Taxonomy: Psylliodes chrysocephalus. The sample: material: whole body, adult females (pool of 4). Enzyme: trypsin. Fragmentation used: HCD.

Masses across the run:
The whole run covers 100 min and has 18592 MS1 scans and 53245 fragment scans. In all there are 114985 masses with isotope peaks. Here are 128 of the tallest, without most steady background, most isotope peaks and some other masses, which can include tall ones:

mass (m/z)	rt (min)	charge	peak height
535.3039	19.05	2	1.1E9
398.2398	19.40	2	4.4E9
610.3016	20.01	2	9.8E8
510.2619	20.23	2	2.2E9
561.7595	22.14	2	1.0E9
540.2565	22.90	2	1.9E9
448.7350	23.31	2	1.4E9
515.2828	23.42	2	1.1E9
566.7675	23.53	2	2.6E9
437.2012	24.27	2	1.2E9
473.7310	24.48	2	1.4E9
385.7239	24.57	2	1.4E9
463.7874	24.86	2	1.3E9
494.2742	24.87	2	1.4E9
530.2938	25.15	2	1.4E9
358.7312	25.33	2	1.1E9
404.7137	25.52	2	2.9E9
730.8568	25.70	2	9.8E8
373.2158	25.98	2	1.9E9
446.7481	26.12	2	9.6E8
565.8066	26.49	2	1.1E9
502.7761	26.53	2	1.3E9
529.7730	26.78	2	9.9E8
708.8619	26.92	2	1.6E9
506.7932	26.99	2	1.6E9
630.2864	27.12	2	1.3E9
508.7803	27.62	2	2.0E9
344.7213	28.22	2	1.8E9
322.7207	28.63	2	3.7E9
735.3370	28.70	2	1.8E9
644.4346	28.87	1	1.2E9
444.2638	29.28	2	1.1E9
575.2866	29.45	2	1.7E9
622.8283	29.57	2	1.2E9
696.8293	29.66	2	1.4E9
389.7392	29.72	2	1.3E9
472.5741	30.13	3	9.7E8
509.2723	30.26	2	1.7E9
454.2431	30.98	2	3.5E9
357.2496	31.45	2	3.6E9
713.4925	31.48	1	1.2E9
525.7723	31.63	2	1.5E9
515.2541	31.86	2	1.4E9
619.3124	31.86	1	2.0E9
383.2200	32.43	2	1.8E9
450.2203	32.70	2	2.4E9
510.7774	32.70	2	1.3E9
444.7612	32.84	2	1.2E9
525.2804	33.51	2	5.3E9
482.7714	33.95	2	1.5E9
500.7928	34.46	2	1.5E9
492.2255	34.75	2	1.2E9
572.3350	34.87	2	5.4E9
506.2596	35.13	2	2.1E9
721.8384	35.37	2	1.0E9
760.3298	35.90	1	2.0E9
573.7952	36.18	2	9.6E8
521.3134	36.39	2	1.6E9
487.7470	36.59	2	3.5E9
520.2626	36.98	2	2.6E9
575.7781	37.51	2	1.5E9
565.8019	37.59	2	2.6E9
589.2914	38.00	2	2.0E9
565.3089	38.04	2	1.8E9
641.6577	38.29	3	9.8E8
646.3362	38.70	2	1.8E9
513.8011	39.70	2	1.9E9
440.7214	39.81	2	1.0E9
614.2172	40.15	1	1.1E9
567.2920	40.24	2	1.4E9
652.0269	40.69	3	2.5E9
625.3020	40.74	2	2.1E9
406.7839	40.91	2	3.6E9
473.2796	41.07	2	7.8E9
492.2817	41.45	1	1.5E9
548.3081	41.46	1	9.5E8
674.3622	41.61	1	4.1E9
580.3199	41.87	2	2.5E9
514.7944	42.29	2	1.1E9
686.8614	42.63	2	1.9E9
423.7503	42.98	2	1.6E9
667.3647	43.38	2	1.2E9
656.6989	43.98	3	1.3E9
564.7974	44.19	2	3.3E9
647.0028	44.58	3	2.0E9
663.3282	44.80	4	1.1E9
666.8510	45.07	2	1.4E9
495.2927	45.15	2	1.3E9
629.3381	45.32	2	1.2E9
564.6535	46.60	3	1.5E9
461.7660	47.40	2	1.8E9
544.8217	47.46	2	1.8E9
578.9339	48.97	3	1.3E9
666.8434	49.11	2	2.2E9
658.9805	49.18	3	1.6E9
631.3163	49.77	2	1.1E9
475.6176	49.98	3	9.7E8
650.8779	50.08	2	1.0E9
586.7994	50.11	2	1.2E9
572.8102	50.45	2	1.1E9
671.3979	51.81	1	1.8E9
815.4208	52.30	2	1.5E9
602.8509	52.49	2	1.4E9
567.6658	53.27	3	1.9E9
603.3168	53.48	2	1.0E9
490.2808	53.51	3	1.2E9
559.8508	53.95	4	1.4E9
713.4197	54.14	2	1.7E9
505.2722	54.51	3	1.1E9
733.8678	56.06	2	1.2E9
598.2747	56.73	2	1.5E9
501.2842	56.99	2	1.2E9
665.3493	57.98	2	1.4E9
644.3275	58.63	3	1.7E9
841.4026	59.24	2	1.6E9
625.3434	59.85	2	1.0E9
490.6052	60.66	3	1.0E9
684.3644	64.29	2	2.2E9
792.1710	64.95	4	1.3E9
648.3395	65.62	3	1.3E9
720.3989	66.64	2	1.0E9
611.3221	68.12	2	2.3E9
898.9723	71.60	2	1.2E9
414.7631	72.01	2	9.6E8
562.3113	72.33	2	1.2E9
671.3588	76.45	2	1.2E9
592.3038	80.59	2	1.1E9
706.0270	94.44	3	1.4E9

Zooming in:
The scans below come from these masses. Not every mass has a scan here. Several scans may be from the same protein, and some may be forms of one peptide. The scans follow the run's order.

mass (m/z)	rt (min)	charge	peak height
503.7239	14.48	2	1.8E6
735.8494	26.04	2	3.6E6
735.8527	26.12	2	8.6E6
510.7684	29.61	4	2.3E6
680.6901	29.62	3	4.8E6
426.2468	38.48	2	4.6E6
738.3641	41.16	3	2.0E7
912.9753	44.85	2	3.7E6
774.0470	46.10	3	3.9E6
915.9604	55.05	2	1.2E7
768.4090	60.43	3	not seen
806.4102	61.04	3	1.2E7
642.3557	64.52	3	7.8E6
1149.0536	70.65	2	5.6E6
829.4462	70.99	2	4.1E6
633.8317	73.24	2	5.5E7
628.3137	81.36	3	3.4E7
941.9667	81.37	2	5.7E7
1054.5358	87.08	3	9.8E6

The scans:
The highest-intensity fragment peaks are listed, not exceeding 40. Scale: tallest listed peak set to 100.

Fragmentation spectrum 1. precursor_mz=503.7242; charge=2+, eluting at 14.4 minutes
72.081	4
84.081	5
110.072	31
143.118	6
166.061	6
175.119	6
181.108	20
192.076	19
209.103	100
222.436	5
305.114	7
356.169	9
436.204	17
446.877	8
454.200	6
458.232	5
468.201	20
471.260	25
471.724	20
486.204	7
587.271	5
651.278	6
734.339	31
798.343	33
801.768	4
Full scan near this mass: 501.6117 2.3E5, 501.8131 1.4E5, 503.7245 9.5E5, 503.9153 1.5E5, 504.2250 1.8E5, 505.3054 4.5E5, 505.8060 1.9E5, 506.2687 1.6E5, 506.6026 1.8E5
Rank 1: AHFEEAM(ox)R (0.98)
Fragment assignments: 110.072 = imm. H; 175.119 = y1; 181.108 = a2; 209.103 = b2; 356.169 = b3; 436.204 = y7-CH4SO^2+; 458.232 = y4-CH4SO; 468.201 = y7^2+; 471.724 = precursor-CH4SO^2+; 651.278 = y5; 798.343 = y6

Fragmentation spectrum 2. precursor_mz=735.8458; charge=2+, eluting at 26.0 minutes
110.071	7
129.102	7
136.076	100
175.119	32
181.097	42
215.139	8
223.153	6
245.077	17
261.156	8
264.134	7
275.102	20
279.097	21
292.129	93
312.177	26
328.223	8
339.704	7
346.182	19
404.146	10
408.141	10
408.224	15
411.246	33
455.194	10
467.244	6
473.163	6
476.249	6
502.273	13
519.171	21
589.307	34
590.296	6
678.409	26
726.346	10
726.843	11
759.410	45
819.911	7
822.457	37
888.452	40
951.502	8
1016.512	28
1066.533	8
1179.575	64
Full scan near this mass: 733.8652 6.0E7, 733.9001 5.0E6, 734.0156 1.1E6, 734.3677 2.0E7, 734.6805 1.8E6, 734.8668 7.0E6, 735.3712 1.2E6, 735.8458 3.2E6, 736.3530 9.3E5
Rank 1: YQYQEGISGVGNR (0.90)
Fragment assignments: 136.076 = imm. Y; 175.119 = y1; 264.134 = a2; 275.102 = b2-NH3; 292.129 = b2; 346.182 = y3; 455.194 = b3; 502.273 = y5; 589.307 = y6; 590.296 = y11^2+; 726.843 = precursor-H2O^2+; 759.410 = y8; 888.452 = y9; 1016.512 = y10; 1179.575 = y11

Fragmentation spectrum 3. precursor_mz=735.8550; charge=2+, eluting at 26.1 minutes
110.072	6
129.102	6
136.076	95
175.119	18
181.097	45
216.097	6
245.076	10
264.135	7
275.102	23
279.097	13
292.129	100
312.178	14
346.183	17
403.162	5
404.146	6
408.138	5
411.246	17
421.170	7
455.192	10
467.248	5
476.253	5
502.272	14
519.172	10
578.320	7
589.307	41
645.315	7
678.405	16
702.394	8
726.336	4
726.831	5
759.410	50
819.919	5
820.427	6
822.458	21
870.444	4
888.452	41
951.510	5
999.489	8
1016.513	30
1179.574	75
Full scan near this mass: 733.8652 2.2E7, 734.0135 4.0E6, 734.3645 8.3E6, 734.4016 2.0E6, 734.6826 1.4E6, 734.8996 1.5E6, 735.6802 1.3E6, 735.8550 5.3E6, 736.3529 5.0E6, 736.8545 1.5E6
The same precursor as scan 2 and at about the same time. The peaks in common include scan 2's y1, y3, y5, y6, y8, y9, y10 and y11.
Rank 1: YQYQEGISGVGNR (0.99)
Fragment assignments: 136.076 = imm. Y; 175.119 = y1; 264.135 = a2; 275.102 = b2-NH3; 292.129 = b2; 346.183 = y3; 403.162 = int. YQE-H2O; 421.170 = int. YQE; 455.192 = b3; 502.272 = y5; 589.307 = y6; 645.315 = y12-H2O^2+; 702.394 = y7; 759.410 = y8; 870.444 = y9-H2O; 888.452 = y9; 999.489 = y10-NH3; 1016.513 = y10; 1179.574 = y11

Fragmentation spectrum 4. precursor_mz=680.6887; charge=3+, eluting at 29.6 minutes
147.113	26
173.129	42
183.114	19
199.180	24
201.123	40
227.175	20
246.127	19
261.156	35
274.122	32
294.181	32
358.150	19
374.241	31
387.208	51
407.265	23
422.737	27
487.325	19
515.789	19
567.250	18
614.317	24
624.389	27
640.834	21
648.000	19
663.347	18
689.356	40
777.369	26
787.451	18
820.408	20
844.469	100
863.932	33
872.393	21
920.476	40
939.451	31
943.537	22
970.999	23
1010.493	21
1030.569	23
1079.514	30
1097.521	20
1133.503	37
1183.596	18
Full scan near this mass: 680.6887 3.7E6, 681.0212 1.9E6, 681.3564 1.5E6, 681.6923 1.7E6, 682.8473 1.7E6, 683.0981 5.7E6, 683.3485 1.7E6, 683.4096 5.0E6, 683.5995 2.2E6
Rank 1: VTLSGHESGAASVGYHILNK (0.99)
Fragment assignments: 147.113 = y1; 173.129 = a2; 183.114 = b2-H2O; 199.180 = int. IL-CO; 201.123 = b2; 227.175 = int. IL; 261.156 = y2; 358.150 = int. GYH; 374.241 = y3; 422.737 = y7^2+; 487.325 = y4; 515.789 = y9^2+; 624.389 = y5; 777.369 = b16^2+; 787.451 = y6; 820.408 = y16^2+; 844.469 = y7; 863.932 = y17^2+; 920.476 = y18^2+; 939.451 = b10; 943.537 = y8; 970.999 = y19^2+; 1010.493 = b11; 1030.569 = y9; 1079.514 = b12-H2O; 1097.521 = b12

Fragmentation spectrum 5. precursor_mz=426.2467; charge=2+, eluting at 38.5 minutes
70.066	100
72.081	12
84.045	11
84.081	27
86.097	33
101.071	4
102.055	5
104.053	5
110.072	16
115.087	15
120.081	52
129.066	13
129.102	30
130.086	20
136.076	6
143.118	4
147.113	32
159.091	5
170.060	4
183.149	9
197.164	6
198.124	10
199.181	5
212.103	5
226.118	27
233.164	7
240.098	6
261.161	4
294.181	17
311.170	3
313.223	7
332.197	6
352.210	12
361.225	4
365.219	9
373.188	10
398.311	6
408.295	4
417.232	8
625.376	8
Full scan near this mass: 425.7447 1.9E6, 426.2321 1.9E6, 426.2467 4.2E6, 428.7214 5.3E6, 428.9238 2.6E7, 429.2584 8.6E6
Rank 1: PQFLAFK with an M+1 precursor (0.65)
Fragment assignments: 70.066 = imm. P; 84.045 = imm. Q-NH3; 84.081 = imm. K-NH3; 86.097 = imm. L/I; 101.071 = imm. Q; 120.081 = imm. F; 129.102 = y1-H2O; 130.086 = y1-NH3; 147.113 = y1; 198.124 = a2; 226.118 = b2; 233.164 = int. FL-CO; 261.161 = int. FL; 294.181 = y2; 332.197 = int. FLA; 365.219 = y3; 373.188 = b3; 417.232 = precursor-NH3^2+; 625.376 = y5

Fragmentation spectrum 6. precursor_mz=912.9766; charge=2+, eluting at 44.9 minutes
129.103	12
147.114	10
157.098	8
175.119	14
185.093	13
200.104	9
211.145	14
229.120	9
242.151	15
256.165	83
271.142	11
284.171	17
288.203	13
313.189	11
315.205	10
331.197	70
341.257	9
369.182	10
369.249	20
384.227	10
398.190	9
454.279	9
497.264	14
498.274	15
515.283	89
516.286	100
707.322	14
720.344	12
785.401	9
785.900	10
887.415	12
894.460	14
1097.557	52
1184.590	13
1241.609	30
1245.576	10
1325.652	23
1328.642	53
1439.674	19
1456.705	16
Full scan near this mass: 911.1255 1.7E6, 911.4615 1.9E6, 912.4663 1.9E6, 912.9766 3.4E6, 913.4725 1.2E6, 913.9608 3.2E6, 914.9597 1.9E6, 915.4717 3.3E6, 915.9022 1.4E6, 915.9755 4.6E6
Rank 1: AAILQSGSPLSC(cam)WAVHK (0.99)
Fragment assignments: 129.103 = y1-H2O; 147.114 = y1; 256.165 = b3; 284.171 = y2; 341.257 = a4; 369.249 = b4; 454.279 = y4; 720.344 = y13-NH3^2+; 785.401 = y14^2+; 785.900 = y14^2+ isotope; 887.415 = y7; 1097.557 = y9; 1184.590 = y10; 1241.609 = y11; 1328.642 = y12; 1439.674 = y13-NH3; 1456.705 = y13

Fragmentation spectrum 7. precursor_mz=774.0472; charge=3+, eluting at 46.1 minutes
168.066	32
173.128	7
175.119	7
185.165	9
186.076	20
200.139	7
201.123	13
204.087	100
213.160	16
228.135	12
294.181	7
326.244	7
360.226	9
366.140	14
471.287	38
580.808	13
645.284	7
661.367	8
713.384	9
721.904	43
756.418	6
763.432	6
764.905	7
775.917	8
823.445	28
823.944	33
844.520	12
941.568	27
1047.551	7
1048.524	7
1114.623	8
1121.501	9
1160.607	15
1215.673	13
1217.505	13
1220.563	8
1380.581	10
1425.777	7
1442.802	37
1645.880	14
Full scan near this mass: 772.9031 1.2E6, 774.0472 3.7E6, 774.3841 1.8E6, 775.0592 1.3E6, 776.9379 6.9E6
Rank 1: NLTSQEILHIFK plus an N-glycan near 876 Da; its composition is open, taking the precursor as the M+1 isotope peak (0.90)
Fragment assignments: 168.066 = HexNAc-2H2O; 186.076 = HexNAc-H2O; 200.139 = a2; 204.087 = HexNAc; 228.135 = b2; 294.181 = y2; 366.140 = HexHexNAc; 721.904 = Y0^2+; 823.445 = Y1^2+; 823.944 = Y1^2+ isotope; 1114.623 = y9; 1215.673 = y10; 1442.802 = Y0; 1645.880 = Y1

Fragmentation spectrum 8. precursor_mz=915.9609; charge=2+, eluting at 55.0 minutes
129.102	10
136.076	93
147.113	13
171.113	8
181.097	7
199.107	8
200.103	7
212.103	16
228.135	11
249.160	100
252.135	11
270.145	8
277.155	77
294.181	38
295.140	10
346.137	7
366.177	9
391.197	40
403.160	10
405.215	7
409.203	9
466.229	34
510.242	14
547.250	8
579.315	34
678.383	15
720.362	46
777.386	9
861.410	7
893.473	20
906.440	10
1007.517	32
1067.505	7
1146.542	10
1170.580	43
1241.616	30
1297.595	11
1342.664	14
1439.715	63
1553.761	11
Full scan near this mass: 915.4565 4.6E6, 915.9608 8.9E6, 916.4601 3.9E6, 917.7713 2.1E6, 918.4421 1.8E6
Rank 1: YLNPTAYNSQVLGDFK with an M+1 precursor (0.99)
Fragment assignments: 129.102 = y1-H2O; 136.076 = imm. Y; 147.113 = y1; 171.113 = int. LG; 181.097 = int. PT-H2O; 199.107 = int. PT; 212.103 = int. NP; 228.135 = int. LN; 249.160 = a2; 252.135 = int. PTA-H2O; 270.145 = int. PTA; 277.155 = b2; 294.181 = y2; 391.197 = b3; 466.229 = y4; 547.250 = int. PTAYN; 579.315 = y5; 678.383 = y6; 720.362 = y13^2+; 777.386 = y14^2+; 893.473 = y8; 1007.517 = y9; 1170.580 = y10; 1241.616 = y11; 1342.664 = y12; 1439.715 = y13; 1553.761 = y14

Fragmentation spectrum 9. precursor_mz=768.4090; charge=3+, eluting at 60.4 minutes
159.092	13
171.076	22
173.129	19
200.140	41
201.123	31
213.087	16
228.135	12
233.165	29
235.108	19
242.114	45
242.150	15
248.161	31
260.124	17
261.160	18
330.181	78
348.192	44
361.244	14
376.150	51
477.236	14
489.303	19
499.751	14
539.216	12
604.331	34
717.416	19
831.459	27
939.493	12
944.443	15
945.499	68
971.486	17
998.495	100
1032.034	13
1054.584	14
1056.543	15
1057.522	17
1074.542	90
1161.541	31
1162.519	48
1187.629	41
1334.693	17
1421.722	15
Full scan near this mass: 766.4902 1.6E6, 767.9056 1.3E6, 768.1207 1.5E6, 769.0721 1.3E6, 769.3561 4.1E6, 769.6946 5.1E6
Rank 1: IQEATALINQLHPELLDNDR (0.40) or SLDDTTDAQQVVINVIYPRR (0.10)
Fragment assignments for the leading candidate: 242.150 = b2; 477.236 = y8-H2O^2+; 971.486 = y8; 1056.543 = b19-NH3^2+

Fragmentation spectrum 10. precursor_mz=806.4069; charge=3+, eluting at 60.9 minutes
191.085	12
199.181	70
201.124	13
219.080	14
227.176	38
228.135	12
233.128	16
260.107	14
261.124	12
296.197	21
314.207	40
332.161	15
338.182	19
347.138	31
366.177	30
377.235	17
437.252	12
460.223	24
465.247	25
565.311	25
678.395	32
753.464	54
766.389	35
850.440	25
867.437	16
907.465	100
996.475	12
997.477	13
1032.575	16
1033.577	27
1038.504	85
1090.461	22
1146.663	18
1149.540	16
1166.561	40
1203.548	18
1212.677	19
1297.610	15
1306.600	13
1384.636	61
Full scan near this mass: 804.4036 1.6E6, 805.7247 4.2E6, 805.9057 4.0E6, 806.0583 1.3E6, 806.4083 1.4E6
Rank 1: NTEFHAFQDIPYAQPPIGTLR with an M+2 precursor (0.55)
Fragment assignments: 377.235 = y7^2+; 753.464 = y7; 1090.461 = b9; 1203.548 = b10; 1212.677 = y11

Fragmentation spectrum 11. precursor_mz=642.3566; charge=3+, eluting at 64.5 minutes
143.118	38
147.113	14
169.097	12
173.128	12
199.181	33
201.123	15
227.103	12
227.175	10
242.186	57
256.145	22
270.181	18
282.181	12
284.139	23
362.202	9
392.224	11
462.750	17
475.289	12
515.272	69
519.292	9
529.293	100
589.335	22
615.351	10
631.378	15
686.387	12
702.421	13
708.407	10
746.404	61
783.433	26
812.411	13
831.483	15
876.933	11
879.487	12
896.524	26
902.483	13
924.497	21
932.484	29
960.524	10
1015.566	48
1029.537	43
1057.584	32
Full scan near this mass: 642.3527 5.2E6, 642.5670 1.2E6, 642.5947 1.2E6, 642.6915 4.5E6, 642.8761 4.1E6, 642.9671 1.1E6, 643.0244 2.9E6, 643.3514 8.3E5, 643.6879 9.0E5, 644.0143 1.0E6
Rank 1: FKEPLPALPWN(deam)GVLNTK (0.99)
Fragment assignments: 147.113 = y1; 270.181 = int. GVL; 282.181 = int. LPA; 362.202 = y3; 392.224 = b7^2+; 475.289 = y4; 515.272 = y9^2+; 615.351 = b5; 631.378 = y6; 746.404 = y7; 783.433 = b7; 896.524 = b8; 932.484 = y8; 1029.537 = y9

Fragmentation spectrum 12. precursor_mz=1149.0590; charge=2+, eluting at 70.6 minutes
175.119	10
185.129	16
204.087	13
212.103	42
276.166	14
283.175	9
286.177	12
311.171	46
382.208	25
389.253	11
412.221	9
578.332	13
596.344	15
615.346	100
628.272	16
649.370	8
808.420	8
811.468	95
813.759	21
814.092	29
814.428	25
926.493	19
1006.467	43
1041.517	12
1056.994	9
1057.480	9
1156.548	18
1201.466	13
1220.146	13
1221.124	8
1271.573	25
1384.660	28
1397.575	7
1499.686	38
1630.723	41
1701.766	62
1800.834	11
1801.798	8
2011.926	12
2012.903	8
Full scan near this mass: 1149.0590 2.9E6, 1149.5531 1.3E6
Rank 1: ALTPNVAMDLDDDDPVPEITR (0.90)
Fragment assignments: 175.119 = y1; 185.129 = b2; 212.103 = int. PN; 276.166 = y2; 286.177 = b3; 311.171 = int. PNV; 382.208 = int. PNVA; 389.253 = y3; 412.221 = int. TPNV; 578.332 = b6-H2O; 596.344 = b6; 615.346 = y5; 628.272 = int. PNVAMD; 649.370 = b7-H2O; 811.468 = y7; 926.493 = y8; 1006.467 = y18^2+; 1041.517 = y9; 1056.994 = y19^2+; 1156.548 = y10; 1271.573 = y11; 1384.660 = y12; 1499.686 = y13; 1630.723 = y14; 1701.766 = y15; 1800.834 = y16; 2011.926 = y18

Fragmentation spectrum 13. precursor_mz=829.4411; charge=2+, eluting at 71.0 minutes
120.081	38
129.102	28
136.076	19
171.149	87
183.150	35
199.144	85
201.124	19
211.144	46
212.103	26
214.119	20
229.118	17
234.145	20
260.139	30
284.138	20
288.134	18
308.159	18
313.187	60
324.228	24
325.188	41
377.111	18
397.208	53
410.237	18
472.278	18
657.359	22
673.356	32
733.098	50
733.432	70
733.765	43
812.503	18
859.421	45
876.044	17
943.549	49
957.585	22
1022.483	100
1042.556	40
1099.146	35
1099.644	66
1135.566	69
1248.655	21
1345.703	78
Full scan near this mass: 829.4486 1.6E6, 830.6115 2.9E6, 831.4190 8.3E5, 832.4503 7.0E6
Rank 1: VVNPLLYSDFIYSK (0.90)
Fragment assignments: 120.081 = imm. F; 129.102 = y1-H2O; 136.076 = imm. Y; 171.149 = a2; 183.150 = int. PL-CO; 199.144 = b2; 211.144 = int. PL; 212.103 = int. NP; 214.119 = int. VN; 234.145 = y2; 313.187 = b3; 324.228 = int. PLL; 325.188 = int. NPL; 397.208 = y3; 410.237 = b4; 657.359 = y5; 673.356 = y11^2+; 859.421 = y7; 1022.483 = y8; 1135.566 = y9; 1248.655 = y10; 1345.703 = y11

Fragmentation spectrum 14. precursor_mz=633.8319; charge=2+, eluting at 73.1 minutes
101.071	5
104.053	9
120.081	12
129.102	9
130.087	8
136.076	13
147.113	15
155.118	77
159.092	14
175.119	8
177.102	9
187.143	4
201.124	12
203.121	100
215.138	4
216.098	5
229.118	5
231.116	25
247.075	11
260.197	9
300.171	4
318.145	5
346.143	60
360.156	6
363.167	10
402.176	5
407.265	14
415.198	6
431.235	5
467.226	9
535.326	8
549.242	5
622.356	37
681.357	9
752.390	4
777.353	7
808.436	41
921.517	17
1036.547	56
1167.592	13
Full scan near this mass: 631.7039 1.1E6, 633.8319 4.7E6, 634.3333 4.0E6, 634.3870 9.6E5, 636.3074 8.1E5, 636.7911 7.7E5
Rank 1: VMDLWSQFIK (0.99)
Fragment assignments: 101.071 = imm. Q; 104.053 = imm. M; 120.081 = imm. F; 129.102 = y1-H2O; 130.087 = y1-NH3; 147.113 = y1; 159.092 = imm. W; 201.124 = int. DL-CO; 203.121 = a2; 216.098 = int. SQ; 229.118 = int. DL; 231.116 = b2; 247.075 = int. MD; 260.197 = y2; 300.171 = int. LW; 318.145 = a3; 346.143 = b3; 360.156 = int. MDL; 363.167 = int. SQF; 402.176 = int. WSQ; 407.265 = y3; 415.198 = int. DLW; 535.326 = y4; 549.242 = int. WSQF; 622.356 = y5; 808.436 = y6; 921.517 = y7; 1036.547 = y8; 1167.592 = y9

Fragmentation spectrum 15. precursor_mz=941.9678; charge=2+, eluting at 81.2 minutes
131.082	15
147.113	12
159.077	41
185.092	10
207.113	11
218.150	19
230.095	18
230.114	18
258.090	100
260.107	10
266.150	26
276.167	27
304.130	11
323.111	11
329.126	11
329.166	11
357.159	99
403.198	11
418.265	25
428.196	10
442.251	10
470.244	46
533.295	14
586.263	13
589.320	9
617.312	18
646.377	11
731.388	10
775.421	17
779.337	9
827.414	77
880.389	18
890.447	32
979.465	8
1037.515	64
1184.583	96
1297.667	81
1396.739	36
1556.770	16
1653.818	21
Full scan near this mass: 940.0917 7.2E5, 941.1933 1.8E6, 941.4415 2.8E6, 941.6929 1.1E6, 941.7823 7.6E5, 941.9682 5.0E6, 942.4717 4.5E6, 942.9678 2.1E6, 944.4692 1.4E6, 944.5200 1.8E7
Rank 1: SAAPC(cam)VLFFDELDSIAK (0.99)
Fragment assignments: 131.082 = a2; 147.113 = y1; 159.077 = b2; 218.150 = y2; 230.095 = int. PC(cam)-CO; 230.114 = b3; 258.090 = int. PC(cam); 260.107 = int. C(cam)V; 329.126 = int. APC(cam); 357.159 = int. PC(cam)V; 418.265 = y4; 428.196 = int. APC(cam)V; 470.244 = int. PC(cam)VL; 533.295 = y5; 586.263 = b6; 617.312 = int. PC(cam)VLF; 646.377 = y6; 775.421 = y7; 827.414 = y14^2+; 890.447 = y8; 1037.515 = y9; 1184.583 = y10; 1297.667 = y11; 1396.739 = y12; 1556.770 = y13; 1653.818 = y14

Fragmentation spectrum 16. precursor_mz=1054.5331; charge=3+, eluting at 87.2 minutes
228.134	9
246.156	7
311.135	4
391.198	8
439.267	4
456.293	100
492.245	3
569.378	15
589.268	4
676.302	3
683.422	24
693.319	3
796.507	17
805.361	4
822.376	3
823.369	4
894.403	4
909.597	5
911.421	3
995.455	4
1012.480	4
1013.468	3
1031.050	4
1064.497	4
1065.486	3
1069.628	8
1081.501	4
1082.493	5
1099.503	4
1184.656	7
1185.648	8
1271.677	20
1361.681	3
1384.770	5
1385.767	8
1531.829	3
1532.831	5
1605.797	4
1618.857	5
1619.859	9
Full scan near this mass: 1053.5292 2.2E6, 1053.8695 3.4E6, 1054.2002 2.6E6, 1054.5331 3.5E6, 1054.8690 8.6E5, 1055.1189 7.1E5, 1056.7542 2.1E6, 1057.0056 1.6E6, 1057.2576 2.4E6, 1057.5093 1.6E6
Rank 1: NLYTNSFATSPSGSISFLSDC(cam)LLNIPIAR with an M+3 precursor (0.99)
Fragment assignments: 228.134 = b2; 246.156 = y2; 391.198 = b3; 439.267 = y4-NH3; 456.293 = y4; 492.245 = b4; 569.378 = y5; 589.268 = b5-NH3; 676.302 = b6-NH3; 683.422 = y6; 693.319 = b6; 796.507 = y7; 822.376 = b7-H2O; 823.369 = b7-NH3; 894.403 = b8-NH3; 909.597 = y8; 911.421 = b8; 995.455 = b9-NH3; 1012.480 = b9; 1069.628 = y9; 1081.501 = b10-H2O; 1082.493 = b10-NH3; 1099.503 = b10; 1184.656 = y10; 1271.677 = y11; 1384.770 = y12; 1385.767 = y12 isotope; 1531.829 = y13; 1532.831 = y13 isotope; 1618.857 = y14; 1619.859 = y14 isotope

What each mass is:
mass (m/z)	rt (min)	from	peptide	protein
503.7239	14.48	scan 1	AHFEEAM(ox)R	vesicle-fusing ATPase (A0A9P0G9Y4)
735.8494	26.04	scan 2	YQYQEGISGVGNR	Carboxylesterase type B domain-containing protein (A0A9P0DAW3)
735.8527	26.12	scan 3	YQYQEGISGVGNR	Carboxylesterase type B domain-containing protein (A0A9P0DAW3)
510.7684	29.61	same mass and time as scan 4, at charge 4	VTLSGHESGAASVGYHILNK	Carboxylesterase type B domain-containing protein (A0A9P0DAW3)
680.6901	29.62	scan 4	VTLSGHESGAASVGYHILNK	Carboxylesterase type B domain-containing protein (A0A9P0DAW3)
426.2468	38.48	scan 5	PQFLAFK with an M+1 precursor (uncertain)	ATP synthase subunit d, mitochondrial (A0A9P0CL57), if the peptide is right
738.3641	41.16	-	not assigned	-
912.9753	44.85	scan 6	AAILQSGSPLSC(cam)WAVHK	Carboxylesterase type B domain-containing protein (A0A9P0DAW3)
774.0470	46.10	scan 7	NLTSQEILHIFK, glycosylated (about 876 Da of glycan, composition uncertain), taking the precursor as the M+1 isotope peak	Carboxylesterase type B domain-containing protein (A0A9P0DAW3)
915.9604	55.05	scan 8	YLNPTAYNSQVLGDFK with an M+1 precursor	Carboxylesterase type B domain-containing protein (A0A9P0DAW3)
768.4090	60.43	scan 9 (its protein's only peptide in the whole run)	IQEATALINQLHPELLDNDR (only a guess)	CTLH domain-containing protein (A0A9P0CI51), if the peptide is right (rests on one peptide)
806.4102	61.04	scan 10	NTEFHAFQDIPYAQPPIGTLR with an M+2 precursor (uncertain)	Carboxylesterase type B domain-containing protein (A0A9P0DAW3), if the peptide is right
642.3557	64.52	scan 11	FKEPLPALPWN(deam)GVLNTK	Carboxylesterase type B domain-containing protein (A0A9P0DAW3)
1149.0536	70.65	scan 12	ALTPNVAMDLDDDDPVPEITR	vesicle-fusing ATPase (A0A9P0G9Y4)
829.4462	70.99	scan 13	VVNPLLYSDFIYSK	Cytochrome P450 (A0A9P0CIU2)
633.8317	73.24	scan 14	VMDLWSQFIK	Carboxylesterase type B domain-containing protein (A0A9P0DAW3)
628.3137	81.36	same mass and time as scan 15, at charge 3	SAAPC(cam)VLFFDELDSIAK	vesicle-fusing ATPase (A0A9P0G9Y4)
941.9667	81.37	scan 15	SAAPC(cam)VLFFDELDSIAK	vesicle-fusing ATPase (A0A9P0G9Y4)
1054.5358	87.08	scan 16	NLYTNSFATSPSGSISFLSDC(cam)LLNIPIAR with an M+3 precursor	Carboxylesterase type B domain-containing protein (A0A9P0DAW3)

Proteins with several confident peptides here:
- Scans 1, 12 and 15: 3 peptides of vesicle-fusing ATPase (PSYICH_LOCUS3074, A0A9P0G9Y4). These scans cover residues 566-582 and 712-740 of its 803 residues.
- Scans 2, 3, 4, 6, 7, 8, 11, 14 and 16: 8 peptides of Carboxylesterase type B domain-containing protein (PSYICH_LOCUS14334, A0A9P0DAW3). These scans cover residues 89-105, 229-248, 256-272, 292-303, 422-450, 475-487 and 516-541 of its 586 residues. Scan 10 may belong here too.